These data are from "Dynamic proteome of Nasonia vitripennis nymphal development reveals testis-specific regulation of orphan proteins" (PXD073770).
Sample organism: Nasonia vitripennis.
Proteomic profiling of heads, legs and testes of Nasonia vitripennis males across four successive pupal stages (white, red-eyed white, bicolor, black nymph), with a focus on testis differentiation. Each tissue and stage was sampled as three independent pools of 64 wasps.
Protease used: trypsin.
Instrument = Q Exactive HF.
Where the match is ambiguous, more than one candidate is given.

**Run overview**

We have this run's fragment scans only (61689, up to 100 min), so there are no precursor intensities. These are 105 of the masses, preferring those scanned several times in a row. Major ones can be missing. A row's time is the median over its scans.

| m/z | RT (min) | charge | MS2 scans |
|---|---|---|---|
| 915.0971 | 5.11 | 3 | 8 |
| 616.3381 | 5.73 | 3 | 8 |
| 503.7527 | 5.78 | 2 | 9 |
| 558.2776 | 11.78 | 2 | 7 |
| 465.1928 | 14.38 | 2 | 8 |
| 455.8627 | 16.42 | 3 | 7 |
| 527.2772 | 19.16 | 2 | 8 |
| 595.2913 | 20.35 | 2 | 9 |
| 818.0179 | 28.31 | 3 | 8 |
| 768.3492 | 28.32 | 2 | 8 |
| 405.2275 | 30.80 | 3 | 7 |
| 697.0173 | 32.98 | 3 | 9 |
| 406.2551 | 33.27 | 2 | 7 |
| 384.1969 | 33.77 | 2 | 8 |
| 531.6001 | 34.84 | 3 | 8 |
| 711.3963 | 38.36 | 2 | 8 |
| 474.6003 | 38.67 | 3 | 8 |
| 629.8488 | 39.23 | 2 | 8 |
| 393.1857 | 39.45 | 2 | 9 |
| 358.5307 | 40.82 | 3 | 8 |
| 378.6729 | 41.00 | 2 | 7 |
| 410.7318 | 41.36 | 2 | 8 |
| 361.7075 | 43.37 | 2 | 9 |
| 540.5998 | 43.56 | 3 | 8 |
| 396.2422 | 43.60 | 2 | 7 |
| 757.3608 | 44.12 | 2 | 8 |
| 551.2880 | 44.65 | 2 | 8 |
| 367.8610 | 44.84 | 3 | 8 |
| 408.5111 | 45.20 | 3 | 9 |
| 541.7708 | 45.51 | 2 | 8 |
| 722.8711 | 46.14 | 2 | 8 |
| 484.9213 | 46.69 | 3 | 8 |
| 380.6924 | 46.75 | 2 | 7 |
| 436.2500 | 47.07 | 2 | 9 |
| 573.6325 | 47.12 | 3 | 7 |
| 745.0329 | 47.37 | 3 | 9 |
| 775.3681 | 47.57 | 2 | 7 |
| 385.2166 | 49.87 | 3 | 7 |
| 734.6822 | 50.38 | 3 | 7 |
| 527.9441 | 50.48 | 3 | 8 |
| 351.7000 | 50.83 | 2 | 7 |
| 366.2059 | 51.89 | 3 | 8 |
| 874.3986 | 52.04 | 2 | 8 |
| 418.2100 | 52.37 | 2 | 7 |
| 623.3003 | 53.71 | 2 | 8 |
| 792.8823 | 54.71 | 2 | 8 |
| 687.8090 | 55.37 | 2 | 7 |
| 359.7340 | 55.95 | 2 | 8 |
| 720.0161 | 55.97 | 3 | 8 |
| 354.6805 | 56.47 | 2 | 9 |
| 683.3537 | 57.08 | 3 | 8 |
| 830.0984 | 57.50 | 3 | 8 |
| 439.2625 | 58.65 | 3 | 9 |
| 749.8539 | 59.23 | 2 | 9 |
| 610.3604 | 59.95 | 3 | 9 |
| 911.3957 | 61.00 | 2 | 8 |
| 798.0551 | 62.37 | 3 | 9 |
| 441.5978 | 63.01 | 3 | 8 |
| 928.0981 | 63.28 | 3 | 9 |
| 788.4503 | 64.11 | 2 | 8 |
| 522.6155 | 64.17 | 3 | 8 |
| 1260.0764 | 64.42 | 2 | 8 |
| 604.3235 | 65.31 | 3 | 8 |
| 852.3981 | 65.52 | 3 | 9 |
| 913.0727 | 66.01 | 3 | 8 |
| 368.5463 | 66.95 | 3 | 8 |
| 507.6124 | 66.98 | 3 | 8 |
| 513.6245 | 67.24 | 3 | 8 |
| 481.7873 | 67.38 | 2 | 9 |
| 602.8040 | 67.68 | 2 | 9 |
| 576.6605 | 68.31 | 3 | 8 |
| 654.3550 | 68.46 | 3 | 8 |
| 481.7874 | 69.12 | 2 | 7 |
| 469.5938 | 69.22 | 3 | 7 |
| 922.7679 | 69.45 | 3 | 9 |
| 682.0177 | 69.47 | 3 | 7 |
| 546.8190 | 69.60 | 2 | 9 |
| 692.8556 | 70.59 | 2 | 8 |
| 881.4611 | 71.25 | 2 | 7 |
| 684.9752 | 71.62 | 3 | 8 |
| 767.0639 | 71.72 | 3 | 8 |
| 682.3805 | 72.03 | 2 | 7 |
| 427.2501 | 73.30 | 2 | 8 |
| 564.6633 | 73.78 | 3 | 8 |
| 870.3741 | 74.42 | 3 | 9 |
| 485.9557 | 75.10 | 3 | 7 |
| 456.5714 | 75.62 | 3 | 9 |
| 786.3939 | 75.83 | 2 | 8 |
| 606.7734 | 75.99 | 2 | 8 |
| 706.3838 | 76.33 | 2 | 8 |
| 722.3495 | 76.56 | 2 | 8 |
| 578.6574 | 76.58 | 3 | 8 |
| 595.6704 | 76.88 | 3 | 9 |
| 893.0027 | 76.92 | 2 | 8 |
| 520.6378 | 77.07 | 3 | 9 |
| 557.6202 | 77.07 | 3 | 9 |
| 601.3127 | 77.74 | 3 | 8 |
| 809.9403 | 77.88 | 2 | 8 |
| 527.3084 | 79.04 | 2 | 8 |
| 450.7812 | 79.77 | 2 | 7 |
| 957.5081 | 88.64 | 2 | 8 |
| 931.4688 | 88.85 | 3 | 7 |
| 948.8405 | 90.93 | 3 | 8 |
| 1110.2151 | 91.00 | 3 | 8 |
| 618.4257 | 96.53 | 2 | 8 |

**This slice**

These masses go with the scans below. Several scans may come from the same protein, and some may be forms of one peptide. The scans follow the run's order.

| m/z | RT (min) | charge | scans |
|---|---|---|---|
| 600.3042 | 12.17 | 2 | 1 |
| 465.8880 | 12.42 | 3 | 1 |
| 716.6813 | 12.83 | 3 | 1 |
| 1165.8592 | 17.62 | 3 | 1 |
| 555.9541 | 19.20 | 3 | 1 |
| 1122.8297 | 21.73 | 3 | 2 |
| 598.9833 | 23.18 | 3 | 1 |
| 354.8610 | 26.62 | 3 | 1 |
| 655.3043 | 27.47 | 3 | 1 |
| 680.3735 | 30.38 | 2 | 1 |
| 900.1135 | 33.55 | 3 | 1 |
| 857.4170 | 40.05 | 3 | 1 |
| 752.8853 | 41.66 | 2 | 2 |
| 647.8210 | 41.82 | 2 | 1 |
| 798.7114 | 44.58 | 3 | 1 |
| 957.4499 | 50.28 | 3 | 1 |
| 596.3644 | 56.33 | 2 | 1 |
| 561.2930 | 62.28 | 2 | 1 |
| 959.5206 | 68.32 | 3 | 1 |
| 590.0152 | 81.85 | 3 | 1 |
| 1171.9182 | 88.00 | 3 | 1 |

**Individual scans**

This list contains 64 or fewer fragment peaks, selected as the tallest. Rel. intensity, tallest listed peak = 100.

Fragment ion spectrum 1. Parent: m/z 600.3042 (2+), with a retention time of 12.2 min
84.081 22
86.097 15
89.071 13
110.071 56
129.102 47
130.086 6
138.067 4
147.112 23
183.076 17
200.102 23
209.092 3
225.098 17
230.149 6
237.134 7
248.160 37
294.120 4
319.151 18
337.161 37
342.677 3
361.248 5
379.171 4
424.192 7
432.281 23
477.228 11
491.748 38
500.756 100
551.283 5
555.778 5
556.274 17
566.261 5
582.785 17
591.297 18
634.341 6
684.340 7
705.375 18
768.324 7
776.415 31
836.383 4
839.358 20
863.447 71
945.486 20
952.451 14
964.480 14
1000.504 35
Interpretation: AQHSAASDALTK, very strong
Fragment assignments:
84.081 → immonium K-NH3
86.097 → immonium L/I
110.071 → immonium H
129.102 → y(1)-H2O+
130.086 → y(1)-NH3+
147.112 → y(1)+
183.076 → b(2)-NH3+
200.102 → b(2)+
225.098 → int(HS)
230.149 → y(2)-H2O+
248.160 → y(2)+
319.151 → b(3)-H2O+
337.161 → b(3)+
361.248 → y(3)+
424.192 → b(4)+
432.281 → y(4)+
491.748 → y(10)-H2O++
500.756 → y(10)++
555.778 → y(11)-H2O++
556.274 → y(11)-NH3++
566.261 → b(6)+
591.297 → prec-H2O++
634.341 → y(6)+
705.375 → y(7)+
768.324 → b(8)+
776.415 → y(8)+
839.358 → b(9)+
863.447 → y(9)+
952.451 → b(10)+
1000.504 → y(10)+

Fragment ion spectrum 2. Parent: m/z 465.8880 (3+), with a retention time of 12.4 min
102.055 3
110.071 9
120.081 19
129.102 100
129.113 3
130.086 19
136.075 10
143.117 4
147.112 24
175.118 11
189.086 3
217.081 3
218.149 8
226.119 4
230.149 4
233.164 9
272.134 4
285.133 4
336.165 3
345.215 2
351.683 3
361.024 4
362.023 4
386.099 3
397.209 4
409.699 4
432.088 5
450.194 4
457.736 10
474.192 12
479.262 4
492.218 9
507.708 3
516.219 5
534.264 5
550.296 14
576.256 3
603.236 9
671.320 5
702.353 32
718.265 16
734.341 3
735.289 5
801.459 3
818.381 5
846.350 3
Interpretation: DRSDEDKANFAK, very strong
Fragment assignments:
102.055 → immonium E
120.081 → immonium F
129.102 → y(1)-H2O+
129.113 → immonium R
130.086 → y(1)-NH3+
147.112 → y(1)+
218.149 → y(2)+
272.134 → b(2)+
397.209 → y(7)++
450.194 → b(8)-H2O++
474.192 → b(4)+
479.262 → y(4)+
507.708 → b(9)-NH3++
516.219 → b(9)++
550.296 → y(5)+
603.236 → b(5)+
718.265 → b(6)+
846.350 → b(7)+

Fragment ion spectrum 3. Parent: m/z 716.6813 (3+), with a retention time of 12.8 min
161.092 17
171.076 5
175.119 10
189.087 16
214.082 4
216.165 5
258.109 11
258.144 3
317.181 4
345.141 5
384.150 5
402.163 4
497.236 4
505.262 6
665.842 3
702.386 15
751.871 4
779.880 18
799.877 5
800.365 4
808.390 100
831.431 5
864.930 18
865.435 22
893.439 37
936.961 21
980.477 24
Interpretation: TSSSGIGGGNGAENKEGVGEGKR, strong
Fragment assignments:
161.092 → a(2)+
171.076 → b(2)-H2O+
175.119 → y(1)+
189.087 → b(2)+
258.109 → b(3)-H2O+
258.144 → int(KE)
345.141 → b(4)-H2O+
402.163 → b(5)-H2O+
665.842 → y(13)++
702.386 → y(7)+
779.880 → y(16)++
799.877 → y(17)-NH3++
808.390 → y(17)++
831.431 → y(8)+
864.930 → y(18)++
865.435 → y(18)++ 13C
893.439 → y(19)++
936.961 → y(20)++
980.477 → y(21)++

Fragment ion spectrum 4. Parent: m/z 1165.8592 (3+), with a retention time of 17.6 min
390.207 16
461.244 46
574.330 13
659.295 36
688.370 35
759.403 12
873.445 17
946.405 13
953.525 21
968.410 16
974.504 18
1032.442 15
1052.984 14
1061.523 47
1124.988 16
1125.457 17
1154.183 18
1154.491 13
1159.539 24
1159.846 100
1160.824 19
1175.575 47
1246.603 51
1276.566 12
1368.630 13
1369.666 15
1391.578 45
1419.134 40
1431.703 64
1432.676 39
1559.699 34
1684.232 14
Interpretation: KNATEDTGESKDDGSGSQQQGQANSTNANLANTR with an M+1 precursor, weak; or KNATEDTGESKDDGSGSQQQGQ(+0.98)ANSTNANLANTR, weak
Fragment assignments, taking the likeliest candidate:
390.207 → y(3)+
461.244 → y(4)+
574.330 → y(5)+
659.295 → b(6)+
688.370 → y(6)+
759.403 → y(7)+
873.445 → y(8)+
946.405 → b(9)+
968.410 → b(19)++
974.504 → y(9)+
1032.442 → b(20)++
1061.523 → y(10)+
1124.988 → b(22)++
1159.539 → prec-H2O+++
1159.846 → prec-NH3+++
1175.575 → y(11)+
1246.603 → y(12)+
1276.566 → b(12)+
1391.578 → b(13)+
1431.703 → y(14)+

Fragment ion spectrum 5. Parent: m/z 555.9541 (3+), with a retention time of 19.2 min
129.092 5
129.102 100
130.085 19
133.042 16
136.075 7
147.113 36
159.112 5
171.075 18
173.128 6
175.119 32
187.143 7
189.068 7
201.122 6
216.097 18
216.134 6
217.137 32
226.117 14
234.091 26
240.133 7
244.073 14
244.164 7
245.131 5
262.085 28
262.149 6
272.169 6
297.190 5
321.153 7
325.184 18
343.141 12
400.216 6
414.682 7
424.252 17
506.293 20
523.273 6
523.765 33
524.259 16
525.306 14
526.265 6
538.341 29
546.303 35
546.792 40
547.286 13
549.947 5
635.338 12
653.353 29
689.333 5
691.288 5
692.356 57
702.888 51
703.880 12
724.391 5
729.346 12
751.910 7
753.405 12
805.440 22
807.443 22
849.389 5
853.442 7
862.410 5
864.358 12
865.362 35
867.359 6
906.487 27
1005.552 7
Interpretation: C(+57.02)TVGDKVTLGEGSSKK, very strong
Fragment assignments:
129.102 → y(1)-H2O+
130.085 → y(1)-NH3+
133.042 → a(1)+
147.113 → y(1)+
216.134 → y(4)-H2O++
234.091 → a(2)+
244.073 → b(2)-H2O+
262.085 → b(2)+
343.141 → b(3)-H2O+
400.216 → int(VGDK)
506.293 → y(5)+
549.947 → prec-H2O+++
635.338 → y(6)+
653.353 → y(13)++
692.356 → y(7)+
702.888 → y(14)++
753.405 → y(15)++
805.440 → y(8)+
906.487 → y(9)+
1005.552 → y(10)+

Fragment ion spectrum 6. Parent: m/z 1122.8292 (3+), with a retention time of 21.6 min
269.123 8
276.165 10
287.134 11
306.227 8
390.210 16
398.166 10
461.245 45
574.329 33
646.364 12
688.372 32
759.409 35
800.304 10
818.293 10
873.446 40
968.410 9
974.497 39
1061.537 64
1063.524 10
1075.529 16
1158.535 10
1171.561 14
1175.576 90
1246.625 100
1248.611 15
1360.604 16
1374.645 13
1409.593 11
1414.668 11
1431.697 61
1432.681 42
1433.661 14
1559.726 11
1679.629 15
Interpretation: NATEDTGESKDDGSGSQQQGQANSTNANLANTR, very strong
Fragment assignments:
269.123 → b(3)-H2O+
276.165 → y(2)+
287.134 → b(3)+
390.210 → y(3)+
398.166 → b(4)-H2O+
461.245 → y(4)+
574.329 → y(5)+
688.372 → y(6)+
759.409 → y(7)+
800.304 → b(8)-H2O+
873.446 → y(8)+
968.410 → b(19)++
974.497 → y(9)+
1061.537 → y(10)+
1158.535 → y(11)-NH3+
1175.576 → y(11)+
1246.625 → y(12)+
1374.645 → y(13)+
1414.668 → y(14)-NH3+
1431.697 → y(14)+
1559.726 → y(15)+
1679.629 → b(17)+

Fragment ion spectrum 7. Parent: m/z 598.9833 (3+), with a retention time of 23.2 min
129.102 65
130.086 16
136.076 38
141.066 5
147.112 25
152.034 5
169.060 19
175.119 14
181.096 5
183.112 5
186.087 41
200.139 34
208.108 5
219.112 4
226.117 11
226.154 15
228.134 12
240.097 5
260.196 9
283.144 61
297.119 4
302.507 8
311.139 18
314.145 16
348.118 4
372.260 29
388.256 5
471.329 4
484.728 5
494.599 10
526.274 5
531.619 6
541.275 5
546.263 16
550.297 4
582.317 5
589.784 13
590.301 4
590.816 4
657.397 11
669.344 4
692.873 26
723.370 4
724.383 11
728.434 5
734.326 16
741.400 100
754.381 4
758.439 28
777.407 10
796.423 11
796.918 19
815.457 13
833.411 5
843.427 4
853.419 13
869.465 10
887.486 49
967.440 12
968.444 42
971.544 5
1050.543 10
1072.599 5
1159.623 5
Interpretation: GQQPPQSTGVSPKDQLK, very strong
Fragment assignments:
129.102 → y(1)-H2O+
130.086 → y(1)-NH3+
147.112 → y(1)+
169.060 → b(2)-NH3+
186.087 → b(2)+
260.196 → y(2)+
297.119 → b(3)-NH3+
314.145 → b(3)+
388.256 → y(3)+
494.599 → y(14)+++
692.873 → y(13)++
728.434 → y(6)+
741.400 → y(14)++
796.423 → y(15)-H2O++
796.918 → y(15)-NH3++
815.457 → y(7)+
869.465 → y(16)++
971.544 → y(9)+
1072.599 → y(10)+
1159.623 → y(11)+

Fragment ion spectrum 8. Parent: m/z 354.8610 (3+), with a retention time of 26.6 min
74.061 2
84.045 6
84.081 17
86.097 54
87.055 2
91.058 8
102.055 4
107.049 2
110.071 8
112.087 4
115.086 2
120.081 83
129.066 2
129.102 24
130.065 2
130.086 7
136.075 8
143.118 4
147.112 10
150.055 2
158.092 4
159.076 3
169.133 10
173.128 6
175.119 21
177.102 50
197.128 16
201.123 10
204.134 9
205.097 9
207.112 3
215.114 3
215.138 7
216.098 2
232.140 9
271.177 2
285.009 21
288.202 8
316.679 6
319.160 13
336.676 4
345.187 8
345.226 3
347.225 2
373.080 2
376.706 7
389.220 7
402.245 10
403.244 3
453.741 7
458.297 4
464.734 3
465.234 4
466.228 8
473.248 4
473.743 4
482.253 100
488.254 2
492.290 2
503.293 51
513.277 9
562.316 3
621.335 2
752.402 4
Interpretation: VGEREFIGR, very strong
Fragment assignments:
84.045 → immonium E-H2O
86.097 → immonium L/I
102.055 → immonium E
112.087 → immonium R-NH3
120.081 → immonium F
129.102 → a(2)+
158.092 → y(1)-NH3+
175.119 → y(1)+
215.114 → y(2)-NH3+
232.140 → y(2)+
345.226 → y(3)+
389.220 → y(6)++
453.741 → y(7)++
473.248 → y(8)-H2O++
473.743 → y(8)-NH3++
482.253 → y(8)++
492.290 → y(4)+
621.335 → y(5)+

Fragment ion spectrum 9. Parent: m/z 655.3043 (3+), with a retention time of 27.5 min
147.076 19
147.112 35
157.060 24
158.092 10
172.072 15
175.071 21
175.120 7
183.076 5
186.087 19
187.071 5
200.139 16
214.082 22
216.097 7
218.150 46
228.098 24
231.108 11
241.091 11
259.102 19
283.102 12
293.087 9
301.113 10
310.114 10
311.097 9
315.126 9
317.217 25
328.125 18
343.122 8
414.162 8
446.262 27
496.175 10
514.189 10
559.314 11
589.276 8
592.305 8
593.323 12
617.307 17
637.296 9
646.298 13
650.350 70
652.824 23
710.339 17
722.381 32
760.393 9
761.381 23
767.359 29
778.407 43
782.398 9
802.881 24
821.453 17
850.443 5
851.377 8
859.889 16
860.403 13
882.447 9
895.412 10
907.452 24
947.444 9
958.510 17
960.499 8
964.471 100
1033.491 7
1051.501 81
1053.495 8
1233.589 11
Interpretation: SSANANDAGSMHVYGQQVK, very strong
Fragment assignments:
147.076 → a(2)+
147.112 → y(1)+
157.060 → b(2)-H2O+
175.071 → b(2)+
216.097 → int(AGS)
228.098 → b(3)-H2O+
301.113 → int(AND)
343.122 → b(4)-NH3+
414.162 → b(5)-NH3+
559.314 → y(5)+
617.307 → y(11)++
652.824 → y(12)++
710.339 → y(13)++
722.381 → y(6)+
767.359 → y(14)++
802.881 → y(15)++
821.453 → y(7)+
851.377 → y(16)-NH3++
859.889 → y(16)++
895.412 → y(17)++
958.510 → y(8)+
1233.589 → y(11)+
Probable second peptide in the scan: GGGSSGEQGFEVAK (2+), giving b(3)+ 172.072, y(2)+ 218.150, b(4)+ 259.102, y(3)+ 317.217, y(4)+ 446.262, y(6)+ 650.350, y(7)+ 778.407, y(8)+ 907.452, y(9)+ 964.471, y(10)+ 1051.501

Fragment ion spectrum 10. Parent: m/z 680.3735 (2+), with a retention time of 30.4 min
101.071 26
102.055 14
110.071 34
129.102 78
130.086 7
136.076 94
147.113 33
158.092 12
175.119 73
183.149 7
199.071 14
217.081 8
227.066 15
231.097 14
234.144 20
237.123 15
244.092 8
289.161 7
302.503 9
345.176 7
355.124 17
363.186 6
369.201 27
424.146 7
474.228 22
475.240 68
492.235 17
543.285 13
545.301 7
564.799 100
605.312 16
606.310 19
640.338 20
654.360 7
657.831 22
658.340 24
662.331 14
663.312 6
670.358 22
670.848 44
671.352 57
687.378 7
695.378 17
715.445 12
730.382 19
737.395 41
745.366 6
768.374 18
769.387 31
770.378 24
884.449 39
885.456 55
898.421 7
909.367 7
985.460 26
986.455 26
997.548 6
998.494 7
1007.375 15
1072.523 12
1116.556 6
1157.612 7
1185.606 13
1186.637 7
Interpretation: SASRDQAALTALR, strong
Fragment assignments:
101.071 → immonium Q
158.092 → y(1)-NH3+
175.119 → y(1)+
671.352 → prec-H2O++
715.445 → y(7)+
1072.523 → b(11)+
1185.606 → b(12)+
Probable second peptide in the scan: TESRPVVDNWR (2+), giving b(2)+ 231.097, b(4)+ 474.228, y(3)+ 475.240, b(8)+ 884.449, y(7)+ 885.456, b(9)+ 998.494

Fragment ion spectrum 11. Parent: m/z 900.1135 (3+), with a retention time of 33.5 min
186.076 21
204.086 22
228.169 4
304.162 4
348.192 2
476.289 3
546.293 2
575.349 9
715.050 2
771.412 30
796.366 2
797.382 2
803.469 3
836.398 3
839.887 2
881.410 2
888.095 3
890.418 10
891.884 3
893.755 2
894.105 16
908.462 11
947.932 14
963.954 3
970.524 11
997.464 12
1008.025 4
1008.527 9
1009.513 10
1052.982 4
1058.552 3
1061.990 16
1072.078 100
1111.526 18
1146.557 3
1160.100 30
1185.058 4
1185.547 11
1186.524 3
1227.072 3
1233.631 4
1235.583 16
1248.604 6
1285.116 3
Interpretation: KVTFVEVDTSNETTHTHPQGGSIGR with an M+1 precursor, very strong
Fragment assignments:
228.169 → b(2)+
348.192 → int(VTF)
476.289 → b(4)+
546.293 → y(6)+
575.349 → b(5)+
771.412 → y(8)+
803.469 → b(7)+
836.398 → b(15)-NH3++
839.887 → y(16)++
881.410 → y(17)-H2O++
890.418 → y(17)++
894.105 → prec-NH3+++
908.462 → y(9)+
947.932 → y(18)++
963.954 → b(17)++
997.464 → y(19)++
1009.513 → y(10)+
1052.982 → y(20)-H2O++
1061.990 → y(20)++
1111.526 → y(21)++
1146.557 → y(11)+
1185.058 → y(22)++
1227.072 → y(23)-NH3++
1235.583 → y(23)++
1285.116 → y(24)++

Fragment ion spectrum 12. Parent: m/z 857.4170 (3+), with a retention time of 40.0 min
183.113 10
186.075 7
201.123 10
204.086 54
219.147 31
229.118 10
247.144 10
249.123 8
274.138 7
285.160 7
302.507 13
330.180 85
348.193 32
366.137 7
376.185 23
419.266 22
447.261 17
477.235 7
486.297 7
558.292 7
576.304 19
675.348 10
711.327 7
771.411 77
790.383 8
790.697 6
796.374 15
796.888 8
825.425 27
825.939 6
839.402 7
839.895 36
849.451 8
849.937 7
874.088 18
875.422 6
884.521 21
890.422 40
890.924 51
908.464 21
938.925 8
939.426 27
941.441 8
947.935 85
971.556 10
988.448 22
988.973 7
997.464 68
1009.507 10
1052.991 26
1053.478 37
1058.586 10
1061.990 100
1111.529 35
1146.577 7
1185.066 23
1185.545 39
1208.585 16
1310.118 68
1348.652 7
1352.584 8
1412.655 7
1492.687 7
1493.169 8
Interpretation: VTFVEVDTSNETTHTHPQGGSIGR with an M+1 precursor, very strong
Fragment assignments:
183.113 → b(2)-H2O+
201.123 → b(2)+
219.147 → int(FV-CO)
229.118 → int(VE)
247.144 → int(FV)
249.123 → int(TF)
330.180 → b(3)-H2O+
348.193 → b(3)+
376.185 → int(FVE)
419.266 → a(4)+
447.261 → b(4)+
477.235 → int(TFVE)
558.292 → b(5)-H2O+
576.304 → b(5)+
771.411 → y(8)+
790.383 → b(7)+
796.374 → y(15)++
839.895 → y(16)++
890.422 → y(17)++
890.924 → b(16)-H2O++
908.464 → y(9)+
938.925 → y(18)-H2O++
939.426 → b(17)-H2O++
947.935 → y(18)++
988.448 → y(19)-H2O++
988.973 → y(19)-NH3++
997.464 → y(19)++
1009.507 → y(10)+
1052.991 → y(20)-H2O++
1053.478 → y(20)-NH3++
1061.990 → y(20)++
1111.529 → y(21)++
1146.577 → y(11)+
1185.066 → y(22)++
1348.652 → y(13)+

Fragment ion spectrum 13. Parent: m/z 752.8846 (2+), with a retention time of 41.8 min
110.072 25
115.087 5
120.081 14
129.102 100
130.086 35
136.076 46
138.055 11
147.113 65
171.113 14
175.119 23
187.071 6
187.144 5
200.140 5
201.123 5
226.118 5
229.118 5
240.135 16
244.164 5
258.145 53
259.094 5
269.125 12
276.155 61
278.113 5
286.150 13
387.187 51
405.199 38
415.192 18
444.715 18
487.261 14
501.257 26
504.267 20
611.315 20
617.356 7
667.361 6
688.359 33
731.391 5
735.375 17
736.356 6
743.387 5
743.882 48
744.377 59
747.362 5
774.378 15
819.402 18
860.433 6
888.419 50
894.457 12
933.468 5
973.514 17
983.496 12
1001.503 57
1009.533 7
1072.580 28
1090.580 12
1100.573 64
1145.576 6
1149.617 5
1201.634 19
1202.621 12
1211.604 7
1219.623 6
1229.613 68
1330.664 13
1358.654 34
Interpretation: EREPVYNLVEEK, very strong
Fragment assignments:
129.102 → y(1)-H2O+
130.086 → y(1)-NH3+
136.076 → immonium Y
147.113 → y(1)+
201.123 → int(VE-CO)
229.118 → int(VE)
258.145 → y(2)-H2O+
259.094 → int(EE)
269.125 → b(2)-NH3+
276.155 → y(2)+
278.113 → int(YN)
286.150 → b(2)+
387.187 → y(3)-H2O+
405.199 → y(3)+
415.192 → b(3)+
444.715 → b(7)++
501.257 → b(8)++
504.267 → y(4)+
611.315 → b(5)+
617.356 → y(5)+
688.359 → y(11)++
731.391 → y(6)+
743.882 → prec-H2O++
744.377 → prec-NH3++
774.378 → b(6)+
888.419 → b(7)+
894.457 → y(7)+
973.514 → a(8)+
983.496 → b(8)-H2O+
1001.503 → b(8)+
1072.580 → a(9)+
1090.580 → y(9)+
1100.573 → b(9)+
1211.604 → b(10)-H2O+
1219.623 → y(10)+
1229.613 → b(10)+
1330.664 → a(11)+
1358.654 → b(11)+

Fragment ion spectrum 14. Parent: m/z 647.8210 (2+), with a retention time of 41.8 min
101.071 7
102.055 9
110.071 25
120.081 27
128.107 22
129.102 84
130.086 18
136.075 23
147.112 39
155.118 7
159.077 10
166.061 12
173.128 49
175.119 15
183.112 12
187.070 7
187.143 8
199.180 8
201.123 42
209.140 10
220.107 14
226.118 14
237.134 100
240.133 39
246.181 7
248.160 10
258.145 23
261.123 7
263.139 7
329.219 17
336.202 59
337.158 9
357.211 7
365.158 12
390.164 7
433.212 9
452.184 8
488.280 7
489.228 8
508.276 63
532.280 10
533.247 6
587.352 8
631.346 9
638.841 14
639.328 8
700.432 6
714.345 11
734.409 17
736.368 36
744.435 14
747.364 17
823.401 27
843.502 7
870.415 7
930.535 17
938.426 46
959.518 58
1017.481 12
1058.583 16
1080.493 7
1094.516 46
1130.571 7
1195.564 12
Interpretation: VTGVDSPMPYTK, very strong
Fragment assignments:
129.102 → y(1)-H2O+
130.086 → y(1)-NH3+
136.075 → immonium Y
147.112 → y(1)+
173.128 → a(2)+
183.112 → b(2)-H2O+
201.123 → b(2)+
240.133 → b(3)-H2O+
248.160 → y(2)+
258.145 → b(3)+
329.219 → a(4)+
357.211 → b(4)+
508.276 → y(4)+
736.368 → y(6)+
823.401 → y(7)+
938.426 → y(8)+
1094.516 → y(10)+
1195.564 → y(11)+
Probable second peptide in the scan: VHVPQPYEVVK (2+), giving b(2)+ 237.134, y(2)+ 246.181, b(3)+ 336.202, y(6)+ 734.409, y(8)+ 959.518, y(9)+ 1058.583

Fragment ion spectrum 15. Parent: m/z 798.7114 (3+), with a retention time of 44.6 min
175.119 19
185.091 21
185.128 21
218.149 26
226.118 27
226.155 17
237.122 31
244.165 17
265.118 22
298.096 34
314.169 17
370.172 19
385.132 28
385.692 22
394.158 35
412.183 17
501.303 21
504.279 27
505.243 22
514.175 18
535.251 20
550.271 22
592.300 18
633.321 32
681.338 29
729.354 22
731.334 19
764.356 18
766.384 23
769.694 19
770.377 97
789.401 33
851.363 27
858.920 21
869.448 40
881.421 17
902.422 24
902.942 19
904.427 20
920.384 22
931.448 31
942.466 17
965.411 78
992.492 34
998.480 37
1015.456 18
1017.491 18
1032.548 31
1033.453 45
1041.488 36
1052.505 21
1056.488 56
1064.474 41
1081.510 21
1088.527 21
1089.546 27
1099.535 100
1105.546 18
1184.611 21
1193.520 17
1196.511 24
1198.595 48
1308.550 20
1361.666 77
Interpretation: SPQGYTDNGIYVTEVHEGSAAAK, very strong
Fragment assignments:
185.091 → b(2)+
218.149 → y(2)+
226.118 → int(PQ)
237.122 → int(YT-CO)
265.118 → int(YT)
370.172 → b(4)+
385.692 → y(8)++
504.279 → y(6)+
550.271 → y(11)++
633.321 → y(7)+
681.338 → y(13)++
766.384 → y(15)++
769.694 → y(22)+++
770.377 → y(8)+
869.448 → y(9)+
920.384 → b(9)+
931.448 → y(18)++
998.480 → y(10)+
1015.456 → b(10)-H2O+
1033.453 → b(10)+
1041.488 → y(20)++
1081.510 → y(11)-H2O+
1099.535 → y(11)+
1196.511 → b(11)+
1198.595 → y(12)+
1361.666 → y(13)+

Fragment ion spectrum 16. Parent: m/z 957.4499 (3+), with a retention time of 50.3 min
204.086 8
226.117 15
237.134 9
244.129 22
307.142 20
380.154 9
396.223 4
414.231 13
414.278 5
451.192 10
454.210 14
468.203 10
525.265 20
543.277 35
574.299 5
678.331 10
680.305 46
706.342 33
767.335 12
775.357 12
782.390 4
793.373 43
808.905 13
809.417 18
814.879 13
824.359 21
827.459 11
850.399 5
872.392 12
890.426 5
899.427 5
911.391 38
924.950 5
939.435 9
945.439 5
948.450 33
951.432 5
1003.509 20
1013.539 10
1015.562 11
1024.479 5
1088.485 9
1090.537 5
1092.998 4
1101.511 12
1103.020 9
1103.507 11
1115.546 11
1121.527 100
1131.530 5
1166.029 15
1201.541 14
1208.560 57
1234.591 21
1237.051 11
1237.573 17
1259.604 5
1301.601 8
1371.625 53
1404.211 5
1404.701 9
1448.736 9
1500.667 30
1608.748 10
Interpretation: GPNGAAAGVGAQHSQC(+57.02)FGAWYAHC(+57.02)PGLK with an M+1 precursor, weak; or GPN(+0.98)GAAAGVGAQHSQC(+57.02)FGAWYAHC(+57.02)PGLK, weak
Fragment assignments, taking the likeliest candidate:
380.154 → b(5)-NH3+
414.278 → y(4)+
451.192 → b(6)-NH3+
574.299 → y(5)+
678.331 → b(9)-NH3+
782.390 → y(7)+
945.439 → y(8)+
951.432 → prec-NH3+++
1131.530 → y(9)+
1166.029 → y(21)++
1201.541 → y(22)++
1237.051 → y(23)++
1259.604 → y(11)+

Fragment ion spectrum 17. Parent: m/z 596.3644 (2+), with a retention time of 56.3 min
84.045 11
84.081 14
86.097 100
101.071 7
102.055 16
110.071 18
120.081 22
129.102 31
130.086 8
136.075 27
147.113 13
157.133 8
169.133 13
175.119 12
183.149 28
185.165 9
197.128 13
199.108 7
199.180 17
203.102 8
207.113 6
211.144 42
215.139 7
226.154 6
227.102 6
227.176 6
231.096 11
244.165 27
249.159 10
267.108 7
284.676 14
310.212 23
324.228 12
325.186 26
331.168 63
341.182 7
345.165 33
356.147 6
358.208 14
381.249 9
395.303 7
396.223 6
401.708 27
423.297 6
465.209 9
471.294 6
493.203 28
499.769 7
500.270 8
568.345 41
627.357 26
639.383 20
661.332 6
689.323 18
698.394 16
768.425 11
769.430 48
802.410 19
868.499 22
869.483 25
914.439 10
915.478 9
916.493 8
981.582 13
Interpretation: LPLVAAPIQNR, very strong
Fragment assignments:
84.045 → immonium Q-NH3
86.097 → immonium L/I
101.071 → immonium Q
175.119 → y(1)+
183.149 → a(2)+
211.144 → b(2)+
310.212 → int(PLV)
324.228 → b(3)+
381.249 → int(PLVA)
395.303 → a(4)+
423.297 → b(4)+
627.357 → y(5)+
698.394 → y(6)+
769.430 → y(7)+
868.499 → y(8)+
981.582 → y(9)+

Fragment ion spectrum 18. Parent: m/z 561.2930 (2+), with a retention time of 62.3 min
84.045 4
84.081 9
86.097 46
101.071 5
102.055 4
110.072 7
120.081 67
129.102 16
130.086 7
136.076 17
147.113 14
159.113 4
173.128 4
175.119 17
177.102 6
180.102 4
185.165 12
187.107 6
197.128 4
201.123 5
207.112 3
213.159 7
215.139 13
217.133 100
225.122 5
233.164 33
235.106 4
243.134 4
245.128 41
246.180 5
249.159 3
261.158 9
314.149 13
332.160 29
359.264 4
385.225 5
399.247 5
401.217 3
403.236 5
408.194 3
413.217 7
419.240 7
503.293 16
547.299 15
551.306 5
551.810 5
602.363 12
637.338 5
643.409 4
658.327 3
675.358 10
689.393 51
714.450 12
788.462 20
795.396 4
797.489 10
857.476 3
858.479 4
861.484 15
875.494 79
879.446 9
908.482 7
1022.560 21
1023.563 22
Interpretation: ELGFQGAPFR, very strong
Fragment assignments:
84.045 → immonium E-H2O
86.097 → immonium L/I
101.071 → immonium Q
102.055 → a(1)+
120.081 → immonium F
175.119 → y(1)+
215.139 → a(2)+
225.122 → b(2)-H2O+
243.134 → b(2)+
419.240 → y(3)+
547.299 → y(5)+
658.327 → y(6)-NH3+
675.358 → y(6)+
879.446 → y(8)+
Probable second peptide in the scan: FLM(+15.99)ANGLLVK (2+), giving y(1)+ 147.113, y(2)+ 246.180, b(2)+ 261.158, y(3)+ 359.264, b(3)+ 408.194, y(7)+ 714.450, y(8)+ 861.484

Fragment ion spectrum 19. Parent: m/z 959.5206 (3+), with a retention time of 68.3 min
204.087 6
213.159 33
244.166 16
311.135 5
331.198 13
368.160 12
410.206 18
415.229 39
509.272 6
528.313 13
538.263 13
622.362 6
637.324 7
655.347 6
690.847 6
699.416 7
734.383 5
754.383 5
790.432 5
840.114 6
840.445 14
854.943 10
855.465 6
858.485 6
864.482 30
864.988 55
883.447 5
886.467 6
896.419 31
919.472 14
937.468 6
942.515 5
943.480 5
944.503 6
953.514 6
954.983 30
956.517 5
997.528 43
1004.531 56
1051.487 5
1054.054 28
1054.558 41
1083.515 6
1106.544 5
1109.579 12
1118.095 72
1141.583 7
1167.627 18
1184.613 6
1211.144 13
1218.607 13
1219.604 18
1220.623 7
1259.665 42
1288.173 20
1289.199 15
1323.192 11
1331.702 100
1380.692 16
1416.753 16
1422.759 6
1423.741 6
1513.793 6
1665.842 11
Interpretation: VISGPSVQVVAEELRGQQPPQSTGVSPK with an M+2 precursor, very strong
Fragment assignments:
213.159 → b(2)+
244.166 → y(2)+
331.198 → y(3)+
410.206 → int(PPQS)
622.362 → b(7)-H2O+
790.432 → y(15)++
854.943 → y(16)++
883.447 → y(9)-NH3+
919.472 → y(17)++
954.983 → y(18)++
997.528 → y(10)+
1004.531 → y(19)++
1054.054 → y(20)++
1054.558 → y(20)++ 13C
1109.579 → y(21)-NH3++
1118.095 → y(21)++
1167.627 → y(22)++
1211.144 → y(23)++
1259.665 → y(24)++
1288.173 → y(25)++
1323.192 → y(26)-NH3++
1331.702 → y(26)++

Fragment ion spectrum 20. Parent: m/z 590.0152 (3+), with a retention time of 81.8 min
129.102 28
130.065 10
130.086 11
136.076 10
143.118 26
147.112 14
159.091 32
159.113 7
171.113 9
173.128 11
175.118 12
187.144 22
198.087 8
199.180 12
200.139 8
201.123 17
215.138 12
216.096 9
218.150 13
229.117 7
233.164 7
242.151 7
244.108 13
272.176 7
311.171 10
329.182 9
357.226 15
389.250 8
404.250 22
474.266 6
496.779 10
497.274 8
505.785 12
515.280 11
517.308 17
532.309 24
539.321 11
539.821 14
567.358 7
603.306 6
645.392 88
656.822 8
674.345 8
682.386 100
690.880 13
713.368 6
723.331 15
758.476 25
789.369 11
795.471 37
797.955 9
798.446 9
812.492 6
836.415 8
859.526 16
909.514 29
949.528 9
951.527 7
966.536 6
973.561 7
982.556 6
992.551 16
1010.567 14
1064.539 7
Interpretation: SLRPLDINTIIQSVAK, very strong
Fragment assignments:
129.102 → y(1)-H2O+
130.086 → y(1)-NH3+
143.118 → int(VA-CO)
147.112 → y(1)+
159.113 → y(3)++
171.113 → int(VA)
173.128 → a(2)+
187.144 → int(TI-CO)
198.087 → int(NT-H2O)
200.139 → y(2)-H2O+
201.123 → b(2)+
215.138 → int(TI)
216.096 → int(NT)
218.150 → y(2)+
229.117 → int(LD)
242.151 → int(IQ)
311.171 → int(INT-H2O)
329.182 → int(INT)
357.226 → b(3)+
404.250 → y(4)+
496.779 → b(9)-H2O++
497.274 → b(9)-NH3++
505.785 → b(9)++
515.280 → y(5)-NH3+
532.309 → y(5)+
567.358 → b(5)+
645.392 → y(6)+
682.386 → b(6)+
758.476 → y(7)+
795.471 → b(7)+
859.526 → y(8)+
909.514 → b(8)+
973.561 → y(9)+
992.551 → b(9)-H2O+
1010.567 → b(9)+

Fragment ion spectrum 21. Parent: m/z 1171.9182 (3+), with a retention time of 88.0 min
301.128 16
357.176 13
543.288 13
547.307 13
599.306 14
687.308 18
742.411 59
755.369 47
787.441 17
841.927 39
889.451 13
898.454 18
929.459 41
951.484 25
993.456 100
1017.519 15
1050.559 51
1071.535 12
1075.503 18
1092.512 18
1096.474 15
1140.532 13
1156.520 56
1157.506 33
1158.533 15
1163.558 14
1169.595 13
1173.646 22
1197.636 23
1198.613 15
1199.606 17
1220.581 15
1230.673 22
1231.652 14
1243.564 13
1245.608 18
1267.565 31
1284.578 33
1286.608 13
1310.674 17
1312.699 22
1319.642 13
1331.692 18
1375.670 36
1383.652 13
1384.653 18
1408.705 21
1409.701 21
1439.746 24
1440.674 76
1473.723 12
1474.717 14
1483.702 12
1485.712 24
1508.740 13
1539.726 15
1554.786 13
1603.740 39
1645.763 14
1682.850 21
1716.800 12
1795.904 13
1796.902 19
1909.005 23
Interpretation: SAIRDPDPVVFLENELLYGVQYPM(+15.99)SDEALSK with an M+2 precursor, very strong
Fragment assignments:
357.176 → int(LEN)
543.288 → b(5)+
547.307 → y(5)+
599.306 → b(11)++
755.369 → b(7)+
841.927 → b(15)++
889.451 → b(16)-H2O++
898.454 → b(16)++
929.459 → y(9)-CH4SO+
951.484 → b(9)+
993.456 → y(9)+
1050.559 → b(10)+
1092.512 → y(19)-H2O++
1156.520 → y(10)+
1169.595 → b(21)-H2O++
1197.636 → b(11)+
1220.581 → y(11)-CH4SO+
1267.565 → y(11)-NH3+
1284.578 → y(11)+
1319.642 → y(12)-CH4SO+
1383.652 → y(12)+
1384.653 → y(12)+ 13C
1439.746 → b(13)+
1440.674 → y(13)+
1474.717 → b(26)-NH3++
1539.726 → y(14)-CH4SO+
1603.740 → y(14)+
1682.850 → b(15)+
1716.800 → y(15)+
1795.904 → b(16)+
1796.902 → b(16)+ 13C
1909.005 → b(17)+

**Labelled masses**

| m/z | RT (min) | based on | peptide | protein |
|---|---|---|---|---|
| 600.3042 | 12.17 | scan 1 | AQHSAASDALTK | DRBM domain-containing protein (A0A7M7QEL7) |
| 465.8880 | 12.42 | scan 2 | DRSDEDKANFAK | FACT complex subunit (A0A7M7HCE0) |
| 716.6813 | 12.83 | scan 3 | TSSSGIGGGNGAENKEGVGEGKR | DRBM domain-containing protein (A0A7M7QEL7) |
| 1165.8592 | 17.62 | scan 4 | KNATEDTGESKDDGSGSQQQGQANSTNANLANTR with an M+1 precursor (uncertain) | DRBM domain-containing protein (A0A7M7QEL7) |
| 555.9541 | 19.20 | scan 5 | C(+57.02)TVGDKVTLGEGSSKK | DRBM domain-containing protein (A0A7M7QEL7) |
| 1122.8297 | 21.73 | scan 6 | NATEDTGESKDDGSGSQQQGQANSTNANLANTR | DRBM domain-containing protein (A0A7M7QEL7) |
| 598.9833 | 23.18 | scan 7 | GQQPPQSTGVSPKDQLK | DRBM domain-containing protein (A0A7M7QEL7) |
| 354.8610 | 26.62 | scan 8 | VGEREFIGR | DRBM domain-containing protein (A0A7M7QEL7) |
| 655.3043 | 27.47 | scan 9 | SSANANDAGSMHVYGQQVK | DRBM domain-containing protein (A0A7M7QEL7) |
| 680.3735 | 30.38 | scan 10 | SASRDQAALTALR | DRBM domain-containing protein (A0A7M7QEL7) |
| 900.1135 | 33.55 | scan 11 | KVTFVEVDTSNETTHTHPQGGSIGR with an M+1 precursor | DRBM domain-containing protein (A0A7M7QEL7) |
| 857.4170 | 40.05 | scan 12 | VTFVEVDTSNETTHTHPQGGSIGR with an M+1 precursor | DRBM domain-containing protein (A0A7M7QEL7) |
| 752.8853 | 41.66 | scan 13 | EREPVYNLVEEK | DRBM domain-containing protein (A0A7M7QEL7) |
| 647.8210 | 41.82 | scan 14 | VTGVDSPMPYTK | Pyruvate dehydrogenase E1 component subunit beta (A0A7M7G6J2) |
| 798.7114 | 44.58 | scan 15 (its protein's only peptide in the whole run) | SPQGYTDNGIYVTEVHEGSAAAK | PDZ domain-containing protein (A0A7M7M7B9) (rests on one peptide) |
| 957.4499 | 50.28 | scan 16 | GPNGAAAGVGAQHSQC(+57.02)FGAWYAHC(+57.02)PGLK with an M+1 precursor (uncertain) | Pyruvate dehydrogenase E1 component subunit beta (A0A7M7G6J2) |
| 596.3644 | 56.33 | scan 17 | LPLVAAPIQNR | DRBM domain-containing protein (A0A7M7QEL7) |
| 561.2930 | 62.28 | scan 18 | ELGFQGAPFR | FACT complex subunit (A0A7M7HCE0) |
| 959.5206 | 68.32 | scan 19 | VISGPSVQVVAEELRGQQPPQSTGVSPK with an M+2 precursor | DRBM domain-containing protein (A0A7M7QEL7) |
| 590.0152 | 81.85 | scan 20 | SLRPLDINTIIQSVAK | Pyruvate dehydrogenase E1 component subunit beta (A0A7M7G6J2) |
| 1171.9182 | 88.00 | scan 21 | SAIRDPDPVVFLENELLYGVQYPM(+15.99)SDEALSK with an M+2 precursor | Pyruvate dehydrogenase E1 component subunit beta (A0A7M7G6J2) |

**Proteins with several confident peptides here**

- Scans 1, 3, 4, 5, 6, 7, 8, 9, 10, 11, 12, 13, 17 and 19: 14 peptides of DRBM domain-containing protein (A0A7M7QEL7). These scans cover residues 151-184, 240-251, 351-359, 451-466, 483-493, 543-554, 611-658, 675-706, 751-763 and 783-801 of its 812 residues.
- Scans 2 and 18: 2 peptides of FACT complex subunit (A0A7M7HCE0). These scans cover residues 112-123 and 807-816 of its 1138 residues.
- Scans 14, 16, 20 and 21: 4 peptides of Pyruvate dehydrogenase E1 component subunit beta (A0A7M7G6J2). These scans cover residues 138-165, 181-211, 262-277 and 317-328 of its 353 residues.